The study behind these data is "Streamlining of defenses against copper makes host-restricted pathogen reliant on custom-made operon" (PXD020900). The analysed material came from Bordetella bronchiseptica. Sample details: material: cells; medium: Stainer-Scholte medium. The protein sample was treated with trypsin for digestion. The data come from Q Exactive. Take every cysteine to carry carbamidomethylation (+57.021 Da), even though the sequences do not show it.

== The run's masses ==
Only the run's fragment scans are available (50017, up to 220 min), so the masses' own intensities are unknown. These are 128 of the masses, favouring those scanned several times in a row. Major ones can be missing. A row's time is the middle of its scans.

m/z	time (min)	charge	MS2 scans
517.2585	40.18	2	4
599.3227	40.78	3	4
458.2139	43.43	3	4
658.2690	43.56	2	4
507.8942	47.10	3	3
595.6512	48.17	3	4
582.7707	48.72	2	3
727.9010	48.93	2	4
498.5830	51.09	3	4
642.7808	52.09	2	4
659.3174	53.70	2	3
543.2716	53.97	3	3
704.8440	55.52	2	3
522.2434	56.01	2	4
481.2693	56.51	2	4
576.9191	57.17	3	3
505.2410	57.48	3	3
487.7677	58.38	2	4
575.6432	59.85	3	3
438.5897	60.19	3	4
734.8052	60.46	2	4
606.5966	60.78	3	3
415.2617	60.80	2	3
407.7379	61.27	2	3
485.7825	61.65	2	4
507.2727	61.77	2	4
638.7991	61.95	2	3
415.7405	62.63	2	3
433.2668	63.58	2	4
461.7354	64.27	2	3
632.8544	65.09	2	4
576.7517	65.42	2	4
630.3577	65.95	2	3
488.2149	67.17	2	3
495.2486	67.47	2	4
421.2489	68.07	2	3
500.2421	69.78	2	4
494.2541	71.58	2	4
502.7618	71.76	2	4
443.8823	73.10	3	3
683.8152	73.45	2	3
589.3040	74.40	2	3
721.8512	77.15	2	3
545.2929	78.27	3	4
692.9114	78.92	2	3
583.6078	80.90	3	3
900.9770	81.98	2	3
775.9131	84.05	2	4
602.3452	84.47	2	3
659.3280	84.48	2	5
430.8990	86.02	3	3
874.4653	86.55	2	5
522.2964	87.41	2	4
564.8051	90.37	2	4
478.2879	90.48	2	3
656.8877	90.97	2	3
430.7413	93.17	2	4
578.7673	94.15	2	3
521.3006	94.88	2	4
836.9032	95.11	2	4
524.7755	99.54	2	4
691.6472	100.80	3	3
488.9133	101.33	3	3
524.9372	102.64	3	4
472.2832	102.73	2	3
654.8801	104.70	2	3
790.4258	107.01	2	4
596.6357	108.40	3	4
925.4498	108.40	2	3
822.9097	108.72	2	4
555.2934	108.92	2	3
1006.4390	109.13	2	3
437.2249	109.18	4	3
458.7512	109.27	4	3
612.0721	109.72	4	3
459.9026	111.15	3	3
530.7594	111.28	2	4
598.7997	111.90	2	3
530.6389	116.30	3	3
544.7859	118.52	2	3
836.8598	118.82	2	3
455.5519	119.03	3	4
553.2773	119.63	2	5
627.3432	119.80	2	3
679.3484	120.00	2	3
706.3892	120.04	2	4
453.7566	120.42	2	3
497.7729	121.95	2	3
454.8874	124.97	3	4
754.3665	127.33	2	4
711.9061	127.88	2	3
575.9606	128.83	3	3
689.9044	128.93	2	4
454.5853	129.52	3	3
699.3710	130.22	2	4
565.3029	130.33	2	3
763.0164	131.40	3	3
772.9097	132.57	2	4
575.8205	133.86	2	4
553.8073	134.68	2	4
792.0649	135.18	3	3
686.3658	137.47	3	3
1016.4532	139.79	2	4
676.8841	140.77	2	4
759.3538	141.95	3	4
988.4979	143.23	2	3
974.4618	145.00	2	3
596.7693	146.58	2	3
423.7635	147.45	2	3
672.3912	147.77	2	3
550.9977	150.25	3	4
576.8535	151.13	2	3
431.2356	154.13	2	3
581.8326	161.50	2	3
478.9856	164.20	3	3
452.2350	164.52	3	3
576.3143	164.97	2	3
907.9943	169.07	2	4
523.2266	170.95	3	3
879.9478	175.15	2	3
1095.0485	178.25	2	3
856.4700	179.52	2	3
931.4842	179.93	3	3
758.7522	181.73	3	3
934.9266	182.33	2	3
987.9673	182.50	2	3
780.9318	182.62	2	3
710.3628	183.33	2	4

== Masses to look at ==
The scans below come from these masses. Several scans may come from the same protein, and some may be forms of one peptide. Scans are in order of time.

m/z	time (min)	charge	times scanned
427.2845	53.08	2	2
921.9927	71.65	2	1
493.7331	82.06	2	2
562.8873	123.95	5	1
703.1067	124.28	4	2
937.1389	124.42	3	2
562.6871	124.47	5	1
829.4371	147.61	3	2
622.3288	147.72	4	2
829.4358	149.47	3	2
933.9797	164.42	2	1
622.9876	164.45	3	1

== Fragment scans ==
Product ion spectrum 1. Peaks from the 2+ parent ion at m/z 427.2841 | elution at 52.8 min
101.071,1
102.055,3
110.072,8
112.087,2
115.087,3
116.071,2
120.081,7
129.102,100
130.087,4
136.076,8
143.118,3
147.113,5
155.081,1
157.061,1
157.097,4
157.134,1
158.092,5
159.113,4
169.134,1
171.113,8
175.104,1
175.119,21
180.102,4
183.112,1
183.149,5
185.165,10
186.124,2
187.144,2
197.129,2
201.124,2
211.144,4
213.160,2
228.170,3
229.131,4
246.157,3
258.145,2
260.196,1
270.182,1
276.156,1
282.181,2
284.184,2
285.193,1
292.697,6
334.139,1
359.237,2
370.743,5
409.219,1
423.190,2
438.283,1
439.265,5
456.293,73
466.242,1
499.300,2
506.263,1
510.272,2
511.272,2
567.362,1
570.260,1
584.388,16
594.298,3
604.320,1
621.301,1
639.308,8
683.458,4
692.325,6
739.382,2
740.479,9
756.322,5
Peaks accounted for:
175.119	y1 +R
246.157	y2 +A
359.237	y3 +L
456.293	y4 +P
584.388	y5 +K
292.697	y5++
683.458	y6 +V
740.479	y7 +G
370.743	y7++
171.113	b2 +LG
270.182	b3 +V
158.092	y1-NH3
229.131	y2-NH3
438.283	y4-H2O
439.265	y4-NH3
567.362	y5-NH3
284.184	y5-NH3++
143.118	a2
129.102	int. GV-CO
157.097	int. GV
183.149	int. PL-CO
211.144	int. PL
228.170	int. VK
282.181	int. PLA
285.193	int. GVK
112.087	imm. R-NH3
Potential peptides:
#1 LGVKPLAR [0.99]

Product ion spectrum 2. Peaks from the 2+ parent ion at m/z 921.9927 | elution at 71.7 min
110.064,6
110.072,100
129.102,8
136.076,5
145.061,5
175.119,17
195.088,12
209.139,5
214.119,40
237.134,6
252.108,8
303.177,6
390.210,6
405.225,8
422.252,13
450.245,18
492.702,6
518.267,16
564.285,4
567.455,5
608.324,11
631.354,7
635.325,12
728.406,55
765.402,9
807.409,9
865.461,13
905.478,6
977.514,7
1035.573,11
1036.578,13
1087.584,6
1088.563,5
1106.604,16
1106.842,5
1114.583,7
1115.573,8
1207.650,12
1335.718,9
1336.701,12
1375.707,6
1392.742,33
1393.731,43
Peaks accounted for:
175.119	y1 +R
303.177	y3 +GA
390.210	y4 +S
518.267	y6 +GA
631.354	y7 +I
728.406	y8 +P
865.461	y9 +H
1035.573	y11 +LG
1106.604	y12 +A
1207.650	y13 +T
1335.718	y15 +GA
1392.742	y16 +G
765.402	y17++ +H
214.119	b2 +VN
450.245	b4 +VH
564.285	b6 +GG
635.325	b7 +A
807.409	b9 +TA
977.514	b11 +LG
1114.583	b12 +H
1375.707	y16-NH3
422.252	a4
145.061	int. SG
195.088	int. HG
209.139	int. VH-CO
237.134	int. VH
252.108	int. HGG
405.225	int. LGHP
110.072	imm. H
1036.578	y11 iso1
Potential peptides:
#1 VNVHGGATALGHPIGASGAR with an M+1 precursor [0.99]

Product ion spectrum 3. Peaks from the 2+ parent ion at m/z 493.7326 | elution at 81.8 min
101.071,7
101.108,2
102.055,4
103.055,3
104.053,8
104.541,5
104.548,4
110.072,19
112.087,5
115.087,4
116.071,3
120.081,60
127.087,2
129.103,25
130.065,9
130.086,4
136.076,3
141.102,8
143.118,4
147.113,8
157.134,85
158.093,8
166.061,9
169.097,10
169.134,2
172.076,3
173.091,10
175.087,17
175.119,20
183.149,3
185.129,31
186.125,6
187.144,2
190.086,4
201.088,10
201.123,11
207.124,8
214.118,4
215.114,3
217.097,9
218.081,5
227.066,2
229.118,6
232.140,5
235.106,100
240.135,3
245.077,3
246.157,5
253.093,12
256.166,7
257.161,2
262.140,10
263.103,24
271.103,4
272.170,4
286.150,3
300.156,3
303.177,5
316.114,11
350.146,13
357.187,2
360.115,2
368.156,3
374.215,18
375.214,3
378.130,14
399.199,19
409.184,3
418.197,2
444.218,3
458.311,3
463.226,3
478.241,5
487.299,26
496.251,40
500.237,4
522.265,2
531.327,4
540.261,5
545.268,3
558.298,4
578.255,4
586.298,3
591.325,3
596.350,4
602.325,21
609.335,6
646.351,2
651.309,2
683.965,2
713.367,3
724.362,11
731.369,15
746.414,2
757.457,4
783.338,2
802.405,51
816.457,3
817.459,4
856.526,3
Peaks accounted for:
147.113	y1 +K
262.140	y2 +D
399.199	y3 +H
496.251	y4 +P
609.335	y5 +L
724.362	y6 +D
263.103	b2 +DF
378.130	b3 +D
129.103	y1-H2O
130.086	y1-NH3
478.241	y4-H2O
591.325	y5-H2O
360.115	b3-H2O
235.106	a2
350.146	int. PHD
101.108	imm. K
110.072	imm. H
120.081	imm. F
Potential peptides:
#1 DFDLPHDK [0.99]
Probably co-isolated: AIAEDIAAGR [z=2] - y1 175.119, b2 185.129, y2 232.140, b3 256.166, y3 303.177, y4 374.215, y5 487.299, b5 500.237, y6 602.325, y7 731.369, y8 802.405

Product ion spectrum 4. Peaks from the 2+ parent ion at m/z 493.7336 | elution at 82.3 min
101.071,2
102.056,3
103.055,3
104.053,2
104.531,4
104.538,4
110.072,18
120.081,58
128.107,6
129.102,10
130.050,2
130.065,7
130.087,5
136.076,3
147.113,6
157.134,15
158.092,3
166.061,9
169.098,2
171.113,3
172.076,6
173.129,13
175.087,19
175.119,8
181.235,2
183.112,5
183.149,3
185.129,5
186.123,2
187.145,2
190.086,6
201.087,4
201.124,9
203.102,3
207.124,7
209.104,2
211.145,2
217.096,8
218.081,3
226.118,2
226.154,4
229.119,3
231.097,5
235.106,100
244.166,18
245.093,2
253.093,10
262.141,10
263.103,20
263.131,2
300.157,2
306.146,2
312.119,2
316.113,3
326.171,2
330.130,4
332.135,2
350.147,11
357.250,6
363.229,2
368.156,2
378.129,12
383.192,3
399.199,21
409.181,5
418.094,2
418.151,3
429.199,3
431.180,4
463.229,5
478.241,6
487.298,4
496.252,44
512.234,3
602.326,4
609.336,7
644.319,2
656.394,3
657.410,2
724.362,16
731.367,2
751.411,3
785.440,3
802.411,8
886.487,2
The same precursor as scan 3. The peaks in common include scan 3's b2, b3, y1, y2, y3, y4, y5 and y6.
Peaks accounted for:
147.113	y1 +K
262.141	y2 +D
399.199	y3 +H
496.252	y4 +P
609.336	y5 +L
724.362	y6 +D
263.103	b2 +DF
378.129	b3 +D
129.102	y1-H2O
130.087	y1-NH3
478.241	y4-H2O
245.093	b2-H2O
235.106	a2
183.149	int. LP-CO
211.145	int. LP
229.119	int. DL
253.093	int. HD
326.171	int. DLP
350.147	int. PHD
463.229	int. DLPH
110.072	imm. H
120.081	imm. F
Potential peptides:
#1 DFDLPHDK [0.99]
Probably co-isolated: VTEEAVLPK [z=2] - b2 201.124, y2 244.166, y3 357.250, y6 656.394, y7 785.440, y8 886.487

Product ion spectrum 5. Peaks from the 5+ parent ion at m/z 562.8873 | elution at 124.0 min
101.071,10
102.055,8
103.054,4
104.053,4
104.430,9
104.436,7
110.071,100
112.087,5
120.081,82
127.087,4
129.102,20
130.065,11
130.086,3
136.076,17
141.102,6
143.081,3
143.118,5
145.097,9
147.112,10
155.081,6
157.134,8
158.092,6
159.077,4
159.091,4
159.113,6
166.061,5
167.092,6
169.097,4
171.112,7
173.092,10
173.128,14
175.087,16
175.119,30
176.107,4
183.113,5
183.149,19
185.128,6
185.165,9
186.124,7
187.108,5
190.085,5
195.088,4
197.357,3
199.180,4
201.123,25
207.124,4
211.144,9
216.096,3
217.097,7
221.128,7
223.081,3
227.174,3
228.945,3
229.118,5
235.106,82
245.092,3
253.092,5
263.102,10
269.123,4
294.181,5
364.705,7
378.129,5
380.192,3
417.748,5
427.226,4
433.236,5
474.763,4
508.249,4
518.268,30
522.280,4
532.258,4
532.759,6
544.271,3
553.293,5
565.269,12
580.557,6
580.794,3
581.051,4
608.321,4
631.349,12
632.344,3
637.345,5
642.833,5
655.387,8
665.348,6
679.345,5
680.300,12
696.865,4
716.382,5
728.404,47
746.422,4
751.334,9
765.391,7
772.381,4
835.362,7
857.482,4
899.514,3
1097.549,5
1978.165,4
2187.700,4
Peaks accounted for:
175.119	y1 +R
518.268	y6
631.349	y7 +I
728.404	y8 +P
364.705	y8++
433.236	y9++ +H
696.865	y16++
765.391	y17++ +H
263.102	b2 +DF
378.129	b3 +D
158.092	y1-NH3
245.092	b2-H2O
235.106	a2
143.118	int. LG-CO
145.097	int. AT-CO
155.081	int. AT-H2O
157.134	int. AL-CO
159.077	int. AS
167.092	int. HG-CO
171.112	int. LG
173.092	int. AT
183.149	int. LP-CO
185.128	int. AL
195.088	int. HG
201.123	int. DL-CO
211.144	int. LP
216.096	int. GAS
229.118	int. DL
253.092	int. HD
110.071	imm. H
112.087	imm. R-NH3
120.081	imm. F
Potential peptides:
#1 DFDLPHDKVNVHGGATALGHPIGASGAR with an M+1 precursor [0.75]
#2 DFDLPHDKVN(deam)VHGGATALGHPIGASGAR [0.15]
Either deamidation, or the instrument picked a heavier isotope.

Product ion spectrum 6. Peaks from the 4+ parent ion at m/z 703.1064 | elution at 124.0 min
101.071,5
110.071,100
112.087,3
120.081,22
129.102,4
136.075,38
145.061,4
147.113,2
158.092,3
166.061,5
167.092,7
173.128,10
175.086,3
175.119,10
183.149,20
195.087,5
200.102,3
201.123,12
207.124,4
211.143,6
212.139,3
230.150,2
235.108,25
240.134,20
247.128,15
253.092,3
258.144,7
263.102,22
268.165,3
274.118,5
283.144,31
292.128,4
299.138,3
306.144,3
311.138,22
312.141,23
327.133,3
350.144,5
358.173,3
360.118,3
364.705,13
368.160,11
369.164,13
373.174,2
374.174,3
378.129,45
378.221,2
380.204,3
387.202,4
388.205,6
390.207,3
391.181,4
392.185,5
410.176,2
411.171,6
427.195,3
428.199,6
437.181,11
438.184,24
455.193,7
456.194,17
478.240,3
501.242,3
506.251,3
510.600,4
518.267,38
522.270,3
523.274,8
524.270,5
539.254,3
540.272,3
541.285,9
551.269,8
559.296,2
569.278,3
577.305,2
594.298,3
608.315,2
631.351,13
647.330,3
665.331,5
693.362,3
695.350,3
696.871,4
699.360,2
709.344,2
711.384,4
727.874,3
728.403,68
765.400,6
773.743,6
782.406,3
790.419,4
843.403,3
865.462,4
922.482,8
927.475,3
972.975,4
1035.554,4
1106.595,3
Peaks accounted for:
175.119	y1 +R
390.207	y4 +SGA
518.267	y6 +GA
631.351	y7 +I
728.403	y8 +P
364.705	y8++
865.462	y9 +H
922.482	y10 +G
1106.595	y12 +AL
696.871	y16++
765.400	y17++ +H
510.600	y17+++
773.743	y24+++
263.102	b2 +DF
378.129	b3 +D
709.344	b12++
972.975	b19++
158.092	y1-NH3
501.242	y6-NH3
711.384	y8-NH3
360.118	b3-H2O
843.403	b16-H2O++
235.108	a2
145.061	int. SG
167.092	int. HG-CO
183.149	int. LP-CO
195.087	int. HG
211.143	int. LP
253.092	int. HD
268.165	int. PIG
350.144	int. PHD
478.240	int. PHDK
577.305	int. PHDKV
110.071	imm. H
112.087	imm. R-NH3
120.081	imm. F
Potential peptides:
#1 DFDLPHDKVNVHGGATALGHPIGASGAR [0.99]

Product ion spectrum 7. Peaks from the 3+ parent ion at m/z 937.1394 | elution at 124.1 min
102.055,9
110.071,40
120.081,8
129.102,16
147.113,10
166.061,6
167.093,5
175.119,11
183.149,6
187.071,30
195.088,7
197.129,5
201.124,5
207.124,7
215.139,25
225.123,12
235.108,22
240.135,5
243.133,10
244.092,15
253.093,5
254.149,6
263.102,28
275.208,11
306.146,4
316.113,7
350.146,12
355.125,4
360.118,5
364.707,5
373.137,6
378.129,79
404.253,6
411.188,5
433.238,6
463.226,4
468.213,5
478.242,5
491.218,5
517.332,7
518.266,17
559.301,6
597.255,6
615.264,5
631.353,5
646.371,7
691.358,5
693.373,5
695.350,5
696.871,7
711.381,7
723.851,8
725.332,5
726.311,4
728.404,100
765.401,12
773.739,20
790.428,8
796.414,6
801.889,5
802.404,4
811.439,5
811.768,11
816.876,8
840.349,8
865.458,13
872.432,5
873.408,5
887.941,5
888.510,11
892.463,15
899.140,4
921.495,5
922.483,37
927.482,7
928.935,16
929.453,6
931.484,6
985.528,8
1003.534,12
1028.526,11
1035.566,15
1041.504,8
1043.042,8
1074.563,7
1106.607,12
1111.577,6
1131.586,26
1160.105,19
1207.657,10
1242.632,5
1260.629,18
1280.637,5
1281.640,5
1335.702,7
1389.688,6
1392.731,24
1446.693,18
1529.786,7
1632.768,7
Same neutral mass as scan 6, in a different charge state and at about the same time. Recurring here: scan 6's y7, y8, y8++, y9, y10, y12, y16++ and y17++.
Peaks accounted for:
175.119	y1 +R
518.266	y6
631.353	y7 +I
728.404	y8 +P
364.707	y8++
865.458	y9 +H
433.238	y9++
922.483	y10 +G
1035.566	y11 +L
1106.607	y12 +A
1207.657	y13 +T
1335.702	y15 +GA
1392.731	y16 +G
696.871	y16++
1529.786	y17 +H
765.401	y17++
921.495	y20++ +VNV
985.528	y21++ +K
1043.042	y22++ +D
1111.577	y23++ +H
1160.105	y24++ +P
811.439	y25+++ +L
263.102	b2 +DF
378.129	b3 +D
491.218	b4 +L
725.332	b6 +PH
840.349	b7 +D
1280.637	b11
801.889	b15++
887.941	b17++ +TA
1041.504	b20++ +LGH
711.381	y8-NH3
360.118	b3-H2O
235.108	a2
167.093	int. HG-CO
195.088	int. HG
253.093	int. HD
350.146	int. PHD
478.242	int. PHDK
110.071	imm. H
120.081	imm. F
811.768	y25+++ iso1
1281.640	b11 iso1
Potential peptides:
#1 DFDLPHDKVNVHGGATALGHPIGASGAR [0.99]

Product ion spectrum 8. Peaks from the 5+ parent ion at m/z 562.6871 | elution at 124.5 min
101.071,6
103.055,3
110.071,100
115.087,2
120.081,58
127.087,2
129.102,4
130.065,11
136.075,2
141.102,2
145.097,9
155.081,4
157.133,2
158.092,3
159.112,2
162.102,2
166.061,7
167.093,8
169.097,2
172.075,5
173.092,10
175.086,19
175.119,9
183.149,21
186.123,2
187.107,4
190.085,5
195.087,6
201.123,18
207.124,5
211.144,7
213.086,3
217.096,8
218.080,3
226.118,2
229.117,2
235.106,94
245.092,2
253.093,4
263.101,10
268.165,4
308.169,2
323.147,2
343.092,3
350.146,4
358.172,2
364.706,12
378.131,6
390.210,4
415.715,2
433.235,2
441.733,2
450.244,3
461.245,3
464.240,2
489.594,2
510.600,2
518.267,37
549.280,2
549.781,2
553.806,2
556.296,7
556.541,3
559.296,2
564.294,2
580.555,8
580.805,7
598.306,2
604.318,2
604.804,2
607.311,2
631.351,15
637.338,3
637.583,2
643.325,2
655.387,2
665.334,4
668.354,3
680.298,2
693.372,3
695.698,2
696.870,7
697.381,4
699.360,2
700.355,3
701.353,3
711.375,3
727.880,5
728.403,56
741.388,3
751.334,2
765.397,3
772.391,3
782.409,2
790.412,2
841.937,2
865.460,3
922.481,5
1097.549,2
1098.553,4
The same neutral mass as scan 6, at another charge and at about the same time. The peaks in common include scan 6's y7, y8, y8++, y9, y10, y16++, y17++ and y17+++.
Peaks accounted for:
175.119	y1 +R
390.210	y4 +SGA
461.245	y5 +A
518.267	y6 +G
631.351	y7 +I
728.403	y8 +P
364.706	y8++
865.460	y9 +H
433.235	y9++
922.481	y10 +G
308.169	y10+++
553.806	y12++ +AL
668.354	y15++ +GAT
696.870	y16++ +G
765.397	y17++ +H
510.600	y17+++
695.698	y22+++
741.388	y23+++ +H
263.101	b2 +DF
378.131	b3 +D
158.092	y1-NH3
711.375	y8-NH3
245.092	b2-H2O
235.106	a2
145.097	int. AT-CO
155.081	int. AT-H2O
167.093	int. HG-CO
173.092	int. AT
183.149	int. LP-CO
195.087	int. HG
201.123	int. DL-CO
211.144	int. LP
229.117	int. DL
253.093	int. HD
268.165	int. PIG
323.147	int. HGGA
350.146	int. PHD
450.244	int. VNVH
110.071	imm. H
120.081	imm. F
Potential peptides:
#1 DFDLPHDKVNVHGGATALGHPIGASGAR [0.99]

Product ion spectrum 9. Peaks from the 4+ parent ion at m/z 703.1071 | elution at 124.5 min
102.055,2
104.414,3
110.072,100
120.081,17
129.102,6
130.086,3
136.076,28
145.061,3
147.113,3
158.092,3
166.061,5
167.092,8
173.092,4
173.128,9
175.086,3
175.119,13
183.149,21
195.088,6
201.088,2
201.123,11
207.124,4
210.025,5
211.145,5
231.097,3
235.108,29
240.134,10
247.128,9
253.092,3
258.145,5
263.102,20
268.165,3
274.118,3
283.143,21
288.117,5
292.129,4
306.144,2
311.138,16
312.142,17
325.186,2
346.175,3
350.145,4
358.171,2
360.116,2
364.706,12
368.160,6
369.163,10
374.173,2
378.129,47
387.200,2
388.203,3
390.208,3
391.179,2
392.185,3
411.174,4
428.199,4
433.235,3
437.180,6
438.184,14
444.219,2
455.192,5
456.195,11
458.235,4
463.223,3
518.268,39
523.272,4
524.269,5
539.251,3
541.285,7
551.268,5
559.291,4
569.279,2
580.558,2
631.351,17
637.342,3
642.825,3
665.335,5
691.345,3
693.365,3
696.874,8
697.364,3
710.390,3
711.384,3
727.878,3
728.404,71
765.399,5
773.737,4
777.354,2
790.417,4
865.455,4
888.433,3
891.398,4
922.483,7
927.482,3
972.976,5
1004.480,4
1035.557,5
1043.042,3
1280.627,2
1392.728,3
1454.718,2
The same neutral mass as scan 8, in a different charge state and at about the same time. Recurring here: that scan's y7, y8, y8++, y9, y9++, y10, y16++ and y17++.
Peaks accounted for:
175.119	y1 +R
390.208	y4 +SGA
518.268	y6 +GA
631.351	y7 +I
728.404	y8 +P
364.706	y8++
865.455	y9 +H
433.235	y9++
922.483	y10 +G
1035.557	y11 +L
1392.728	y16
696.874	y16++
765.399	y17++ +H
1043.042	y22++
773.737	y24+++ +PH
263.102	b2 +DF
378.129	b3 +D
1280.627	b11
972.976	b19++
158.092	y1-NH3
444.219	y5-NH3
710.390	y8-H2O
711.384	y8-NH3
360.116	b3-H2O
235.108	a2
145.061	int. SG
167.092	int. HG-CO
173.092	int. AT
183.149	int. LP-CO
195.088	int. HG
211.145	int. LP
253.092	int. HD
268.165	int. PIG
350.145	int. PHD
110.072	imm. H
120.081	imm. F
Potential peptides:
#1 DFDLPHDKVNVHGGATALGHPIGASGAR [0.99]

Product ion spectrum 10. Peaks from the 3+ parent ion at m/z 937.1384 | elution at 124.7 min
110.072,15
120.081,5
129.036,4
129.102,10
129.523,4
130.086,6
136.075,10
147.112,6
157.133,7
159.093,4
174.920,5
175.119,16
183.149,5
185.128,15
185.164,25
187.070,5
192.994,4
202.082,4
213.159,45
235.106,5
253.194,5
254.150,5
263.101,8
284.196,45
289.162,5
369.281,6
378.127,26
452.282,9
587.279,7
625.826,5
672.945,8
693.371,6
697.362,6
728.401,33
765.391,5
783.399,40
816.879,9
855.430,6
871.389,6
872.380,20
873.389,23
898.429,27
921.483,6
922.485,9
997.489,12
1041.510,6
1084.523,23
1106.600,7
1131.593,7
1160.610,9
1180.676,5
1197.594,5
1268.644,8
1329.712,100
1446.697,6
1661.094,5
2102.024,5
The same precursor as scan 7. Recurring here: scan 7's b3, b20++, y1, y8, y10, y12, y17++ and y20++.
Peaks accounted for:
175.119	y1 +R
728.401	y8
922.485	y10 +GH
1106.600	y12 +AL
765.391	y17++
921.483	y20++ +VNV
263.101	b2 +DF
378.127	b3 +D
1041.510	b20++
235.106	a2
110.072	imm. H
120.081	imm. F
Potential peptides:
#1 DFDLPHDKVNVHGGATALGHPIGASGAR [0.90]

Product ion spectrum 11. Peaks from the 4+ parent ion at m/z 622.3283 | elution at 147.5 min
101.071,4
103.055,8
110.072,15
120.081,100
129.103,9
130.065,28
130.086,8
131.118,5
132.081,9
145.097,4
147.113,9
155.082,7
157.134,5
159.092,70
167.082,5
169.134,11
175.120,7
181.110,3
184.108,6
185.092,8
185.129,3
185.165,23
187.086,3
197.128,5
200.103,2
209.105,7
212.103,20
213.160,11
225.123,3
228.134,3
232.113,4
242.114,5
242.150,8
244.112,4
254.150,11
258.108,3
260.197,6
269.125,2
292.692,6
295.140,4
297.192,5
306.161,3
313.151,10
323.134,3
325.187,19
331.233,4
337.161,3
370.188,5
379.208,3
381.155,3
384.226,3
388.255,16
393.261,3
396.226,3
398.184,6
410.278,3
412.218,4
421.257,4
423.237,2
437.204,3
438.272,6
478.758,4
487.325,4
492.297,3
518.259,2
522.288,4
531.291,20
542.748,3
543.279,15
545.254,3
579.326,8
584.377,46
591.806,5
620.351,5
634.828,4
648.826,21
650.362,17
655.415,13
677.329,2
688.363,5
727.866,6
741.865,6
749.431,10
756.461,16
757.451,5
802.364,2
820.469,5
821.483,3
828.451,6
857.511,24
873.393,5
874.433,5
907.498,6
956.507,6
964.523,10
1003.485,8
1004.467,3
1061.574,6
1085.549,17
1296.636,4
Peaks accounted for:
147.113	y1 +K
260.197	y2 +L
331.233	y3 +A
388.255	y4 +G
487.325	y5 +V
584.377	y6 +P
292.692	y6++
655.415	y7 +A
756.461	y8 +T
857.511	y9 +T
213.160	b2 +IV
421.257	b4 +AH
492.297	b5 +A
620.351	b6 +Q
379.208	b7++ +H
828.451	b8 +A
956.507	b9 +Q
478.758	b9++
1085.549	b10 +E
543.279	b10++
591.806	b11++ +P
1296.636	b12 +N
648.826	b12++
741.865	b13++ +W
129.103	y1-H2O
130.086	y1-NH3
185.165	a2
393.261	a4
157.134	int. AL-CO
169.134	int. PV-CO
181.110	int. AH-CO
184.108	int. PN-CO
185.129	int. AL
197.128	int. PV
200.103	int. AQ
209.105	int. AH
212.103	int. PN
228.134	int. VGA
242.150	int. GAL
254.150	int. PVG
258.108	int. QE
325.187	int. APVG
337.161	int. HAQ
398.184	int. PNW
438.272	int. PVGAL
545.254	int. PNWF
101.071	imm. Q
110.072	imm. H
120.081	imm. F
159.092	imm. W
Potential peptides:
#1 IVAHAQHAQEPNWFTTAPVGALK [0.99]

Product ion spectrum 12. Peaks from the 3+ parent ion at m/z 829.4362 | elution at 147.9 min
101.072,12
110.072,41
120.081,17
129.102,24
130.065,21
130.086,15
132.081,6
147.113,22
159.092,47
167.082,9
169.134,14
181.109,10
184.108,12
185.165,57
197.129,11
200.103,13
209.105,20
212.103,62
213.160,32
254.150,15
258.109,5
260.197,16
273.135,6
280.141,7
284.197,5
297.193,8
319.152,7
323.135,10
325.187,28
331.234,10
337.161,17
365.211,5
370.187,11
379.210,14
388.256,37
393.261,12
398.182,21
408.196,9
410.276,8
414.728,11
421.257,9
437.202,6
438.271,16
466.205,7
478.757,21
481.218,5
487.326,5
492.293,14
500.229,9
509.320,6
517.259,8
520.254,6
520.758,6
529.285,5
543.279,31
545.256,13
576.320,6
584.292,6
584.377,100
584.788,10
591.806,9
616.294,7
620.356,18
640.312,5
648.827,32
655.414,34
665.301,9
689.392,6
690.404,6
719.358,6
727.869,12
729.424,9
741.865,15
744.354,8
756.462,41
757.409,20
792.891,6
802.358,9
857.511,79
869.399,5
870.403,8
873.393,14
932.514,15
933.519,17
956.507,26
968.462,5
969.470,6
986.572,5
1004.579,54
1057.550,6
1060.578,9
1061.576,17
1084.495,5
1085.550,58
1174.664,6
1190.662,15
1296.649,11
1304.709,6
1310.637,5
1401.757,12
The same neutral mass as scan 11, in a different charge state and at about the same time. Recurring here: scan 11's y2, y3, y4, y5, y6, y7, y8 and y9.
Peaks accounted for:
147.113	y1 +K
260.197	y2 +L
331.234	y3 +A
388.256	y4 +G
487.326	y5 +V
584.377	y6 +P
655.414	y7 +A
756.462	y8 +T
857.511	y9 +T
1004.579	y10 +F
1190.662	y11 +W
1304.709	y12 +N
1401.757	y13 +P
213.160	b2 +IV
284.197	b3 +A
421.257	b4 +H
492.293	b5 +A
620.356	b6 +Q
757.409	b7 +H
379.210	b7++
414.728	b8++ +A
956.507	b9 +Q
478.757	b9++
1085.550	b10 +E
543.279	b10++
591.806	b11++ +P
1296.649	b12 +N
648.827	b12++
741.865	b13++ +W
129.102	y1-H2O
130.086	y1-NH3
986.572	y10-H2O
640.312	b12-NH3++
185.165	a2
393.261	a4
1057.550	a10
169.134	int. PV-CO
181.109	int. AH-CO
184.108	int. PN-CO
197.129	int. PV
200.103	int. AQ
209.105	int. AH
212.103	int. PN
254.150	int. PVG
258.109	int. QE
280.141	int. AHA
325.187	int. APVG
337.161	int. HAQ
398.182	int. PNW
438.271	int. PVGAL
466.205	int. HAQE
101.072	imm. Q
110.072	imm. H
120.081	imm. F
159.092	imm. W
Potential peptides:
#1 IVAHAQHAQEPNWFTTAPVGALK [0.99]

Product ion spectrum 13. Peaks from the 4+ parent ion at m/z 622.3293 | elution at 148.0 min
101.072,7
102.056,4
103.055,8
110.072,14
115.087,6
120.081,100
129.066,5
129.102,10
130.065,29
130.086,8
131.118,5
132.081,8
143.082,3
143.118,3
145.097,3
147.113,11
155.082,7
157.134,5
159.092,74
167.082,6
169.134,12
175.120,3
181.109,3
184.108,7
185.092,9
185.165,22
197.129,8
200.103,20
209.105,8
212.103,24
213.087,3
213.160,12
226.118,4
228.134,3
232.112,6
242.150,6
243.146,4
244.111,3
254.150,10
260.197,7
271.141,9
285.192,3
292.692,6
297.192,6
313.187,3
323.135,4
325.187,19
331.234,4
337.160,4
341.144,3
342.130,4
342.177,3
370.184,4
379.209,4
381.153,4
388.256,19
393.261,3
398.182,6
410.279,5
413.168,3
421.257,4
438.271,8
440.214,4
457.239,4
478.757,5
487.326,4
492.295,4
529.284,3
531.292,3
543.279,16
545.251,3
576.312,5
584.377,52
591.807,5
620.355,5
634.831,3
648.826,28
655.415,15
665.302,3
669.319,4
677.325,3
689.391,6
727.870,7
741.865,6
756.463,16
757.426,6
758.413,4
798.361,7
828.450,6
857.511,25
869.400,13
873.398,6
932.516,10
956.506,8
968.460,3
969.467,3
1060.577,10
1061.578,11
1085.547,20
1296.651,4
The same neutral mass as scan 12, at another charge and at about the same time. The peaks in common include scan 12's y2, y3, y4, y5, y6, y7, y8 and y9.
Peaks accounted for:
147.113	y1 +K
260.197	y2 +L
331.234	y3 +A
388.256	y4 +G
487.326	y5 +V
584.377	y6 +P
292.692	y6++
655.415	y7 +A
756.463	y8 +T
857.511	y9 +T
213.160	b2 +IV
421.257	b4 +AH
492.295	b5 +A
620.355	b6 +Q
379.209	b7++ +H
828.450	b8 +A
956.506	b9 +Q
478.757	b9++
1085.547	b10 +E
543.279	b10++
591.807	b11++ +P
1296.651	b12 +N
648.826	b12++
741.865	b13++ +W
129.102	y1-H2O
130.086	y1-NH3
185.165	a2
393.261	a4
129.066	int. GA
169.134	int. PV-CO
181.109	int. AH-CO
184.108	int. PN-CO
197.129	int. PV
200.103	int. AQ
209.105	int. AH
212.103	int. PN
228.134	int. VGA
242.150	int. GAL
254.150	int. PVG
323.135	int. EPN-H2O
325.187	int. APVG
337.160	int. HAQ
341.144	int. EPN
398.182	int. PNW
438.271	int. PVGAL
545.251	int. PNWF
101.072	imm. Q
102.056	imm. E
110.072	imm. H
120.081	imm. F
159.092	imm. W
Potential peptides:
#1 IVAHAQHAQEPNWFTTAPVGALK [0.99]

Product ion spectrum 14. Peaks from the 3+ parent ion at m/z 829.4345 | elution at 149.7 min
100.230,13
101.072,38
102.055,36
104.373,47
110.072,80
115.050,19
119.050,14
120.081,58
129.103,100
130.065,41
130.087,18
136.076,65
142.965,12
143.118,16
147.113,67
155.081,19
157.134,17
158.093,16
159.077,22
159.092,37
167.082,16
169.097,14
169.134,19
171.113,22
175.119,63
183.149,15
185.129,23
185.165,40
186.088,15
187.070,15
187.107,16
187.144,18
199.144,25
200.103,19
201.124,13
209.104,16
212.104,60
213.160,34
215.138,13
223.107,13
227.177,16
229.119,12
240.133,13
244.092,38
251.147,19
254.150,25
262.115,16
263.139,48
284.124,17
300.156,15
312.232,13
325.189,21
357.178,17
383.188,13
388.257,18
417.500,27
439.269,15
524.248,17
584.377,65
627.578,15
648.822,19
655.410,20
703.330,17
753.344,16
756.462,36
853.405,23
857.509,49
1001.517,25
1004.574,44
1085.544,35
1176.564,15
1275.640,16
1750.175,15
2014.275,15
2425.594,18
Same neutral mass as scan 11, at another charge, but 2 min later. Recurring here: that scan's b10, b12++, y1, y4, y6, y7, y8 and y9.
Peaks accounted for:
147.113	y1 +K
388.257	y4 +GAL
584.377	y6 +PV
655.410	y7 +A
756.462	y8 +T
857.509	y9 +T
1004.574	y10 +F
213.160	b2 +IV
1085.544	b10
648.822	b12++ +PN
129.103	y1-H2O
130.087	y1-NH3
185.165	a2
254.150	int. PVG
325.189	int. APVG
101.072	imm. Q
102.055	imm. E
110.072	imm. H
120.081	imm. F
159.092	imm. W
Potential peptides:
#1 IVAHAQHAQEPNWFTTAPVGALK [0.90]

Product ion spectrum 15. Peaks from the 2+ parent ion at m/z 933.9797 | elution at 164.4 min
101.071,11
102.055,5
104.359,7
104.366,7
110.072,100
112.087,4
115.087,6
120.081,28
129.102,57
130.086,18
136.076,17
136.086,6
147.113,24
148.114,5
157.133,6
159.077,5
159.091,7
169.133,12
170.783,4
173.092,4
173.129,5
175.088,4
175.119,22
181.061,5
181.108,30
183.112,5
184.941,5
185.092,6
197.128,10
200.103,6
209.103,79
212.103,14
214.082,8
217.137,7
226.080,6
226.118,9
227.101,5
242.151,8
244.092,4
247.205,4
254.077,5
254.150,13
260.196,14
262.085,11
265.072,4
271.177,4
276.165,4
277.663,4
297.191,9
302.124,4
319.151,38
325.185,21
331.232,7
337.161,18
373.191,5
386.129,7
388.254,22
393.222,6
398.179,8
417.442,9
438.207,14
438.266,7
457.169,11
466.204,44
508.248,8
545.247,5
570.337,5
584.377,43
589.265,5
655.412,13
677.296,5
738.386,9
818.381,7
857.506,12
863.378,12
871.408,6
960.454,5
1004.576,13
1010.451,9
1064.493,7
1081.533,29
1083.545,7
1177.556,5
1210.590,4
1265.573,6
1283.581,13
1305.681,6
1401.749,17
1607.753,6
Compared with scan 14, the neutral mass is about 619.34 Da lighter. Recurring here: scan 14's y1, y4, y6, y7, y9 and y10. Moved by the same mass: that scan's b10 to 466.204 (b4 here).
Peaks accounted for:
147.113	y1 +K
260.196	y2 +L
331.232	y3 +A
388.254	y4 +G
584.377	y6 +PV
655.412	y7 +A
857.506	y9 +TT
1004.576	y10 +F
1401.749	y13 +PNW
209.103	b2 +HA
337.161	b3 +Q
466.204	b4 +E
677.296	b6 +PN
863.378	b7 +W
1010.451	b8 +F
1283.581	b11 +TTA
1607.753	b15
129.102	y1-H2O
130.086	y1-NH3
319.151	b3-H2O
545.247	b5-H2O
1265.573	b11-H2O
181.108	a2
438.207	a4
169.133	int. PV-CO
173.092	int. TA
197.128	int. PV
200.103	int. AQ
212.103	int. PN
227.101	int. EP
242.151	int. GAL
254.150	int. PVG
325.185	int. APVG
398.179	int. PNW
101.071	imm. Q
102.055	imm. E
110.072	imm. H
120.081	imm. F
159.091	imm. W
148.114	y1 iso1
Potential peptides:
#1 HAQEPNWFTTAPVGALK [0.99]

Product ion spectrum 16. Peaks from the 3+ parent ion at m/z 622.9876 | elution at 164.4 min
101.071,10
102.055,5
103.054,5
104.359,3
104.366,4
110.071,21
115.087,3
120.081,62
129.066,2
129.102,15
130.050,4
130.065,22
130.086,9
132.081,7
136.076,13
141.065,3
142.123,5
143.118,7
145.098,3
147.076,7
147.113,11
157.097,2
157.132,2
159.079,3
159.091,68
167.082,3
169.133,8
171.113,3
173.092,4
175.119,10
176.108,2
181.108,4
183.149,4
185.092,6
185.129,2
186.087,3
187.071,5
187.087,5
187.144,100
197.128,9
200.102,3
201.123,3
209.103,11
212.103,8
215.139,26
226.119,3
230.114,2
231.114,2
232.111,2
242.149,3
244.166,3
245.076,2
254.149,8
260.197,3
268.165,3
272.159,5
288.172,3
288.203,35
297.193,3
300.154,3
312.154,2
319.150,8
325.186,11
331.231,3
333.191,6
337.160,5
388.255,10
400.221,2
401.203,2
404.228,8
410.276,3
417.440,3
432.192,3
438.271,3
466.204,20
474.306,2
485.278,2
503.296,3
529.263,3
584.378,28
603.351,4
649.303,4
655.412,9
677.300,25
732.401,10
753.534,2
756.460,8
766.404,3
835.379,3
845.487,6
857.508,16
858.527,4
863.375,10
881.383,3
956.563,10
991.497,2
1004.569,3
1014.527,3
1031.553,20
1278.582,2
The same neutral mass as scan 15, in a different charge state and at about the same time. The peaks in common include scan 15's y1, y2, y3, y4, y6, y7, y9 and y10.
Peaks accounted for:
147.113	y1 +K
260.197	y2 +L
331.231	y3 +A
388.255	y4 +G
244.166	y5++ +V
584.378	y6 +P
655.412	y7 +A
756.460	y8 +T
857.508	y9 +T
1004.569	y10 +F
209.103	b2 +HA
337.160	b3 +Q
466.204	b4 +E
677.300	b6 +PN
863.375	b7 +W
432.192	b7++
129.102	y1-H2O
130.086	y1-NH3
319.150	b3-H2O
181.108	a2
649.303	a6
835.379	a7
242.149	int. GAL
254.149	int. PVG
268.165	int. APV
325.186	int. APVG
438.271	int. PVGAL
101.071	imm. Q
102.055	imm. E
110.071	imm. H
120.081	imm. F
159.091	imm. W
Potential peptides:
#1 HAQEPNWFTTAPVGALK [0.99]

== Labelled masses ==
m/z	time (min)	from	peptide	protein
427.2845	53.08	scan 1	LGVKPLAR	Acetyl-CoA acetyltransferase (A0A0H3LYK1)
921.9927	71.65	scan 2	VNVHGGATALGHPIGASGAR with an M+1 precursor	Acetyl-CoA acetyltransferase (A0A0H3LYK1)
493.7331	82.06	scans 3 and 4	DFDLPHDK	Acetyl-CoA acetyltransferase (A0A0H3LYK1)
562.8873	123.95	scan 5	DFDLPHDKVNVHGGATALGHPIGASGAR with an M+1 precursor (uncertain)	Acetyl-CoA acetyltransferase (A0A0H3LYK1)
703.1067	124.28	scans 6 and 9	DFDLPHDKVNVHGGATALGHPIGASGAR	Acetyl-CoA acetyltransferase (A0A0H3LYK1)
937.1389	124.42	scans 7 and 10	DFDLPHDKVNVHGGATALGHPIGASGAR	Acetyl-CoA acetyltransferase (A0A0H3LYK1)
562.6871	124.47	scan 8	DFDLPHDKVNVHGGATALGHPIGASGAR	Acetyl-CoA acetyltransferase (A0A0H3LYK1)
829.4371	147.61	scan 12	IVAHAQHAQEPNWFTTAPVGALK	Acetyl-CoA acetyltransferase (A0A0H3LYK1)
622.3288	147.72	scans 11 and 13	IVAHAQHAQEPNWFTTAPVGALK	Acetyl-CoA acetyltransferase (A0A0H3LYK1)
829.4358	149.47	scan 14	IVAHAQHAQEPNWFTTAPVGALK	Acetyl-CoA acetyltransferase (A0A0H3LYK1)
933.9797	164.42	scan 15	HAQEPNWFTTAPVGALK	Acetyl-CoA acetyltransferase (A0A0H3LYK1)
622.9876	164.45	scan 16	HAQEPNWFTTAPVGALK	Acetyl-CoA acetyltransferase (A0A0H3LYK1)

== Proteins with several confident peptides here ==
- Scans 1, 2, 3, 4, 5, 6, 7, 8, 9, 10, 11, 12, 13, 14, 15 and 16: 6 peptides of Acetyl-CoA acetyltransferase (BB4947, A0A0H3LYK1). These scans cover residues 268-298 and 330-357 of its 393 residues.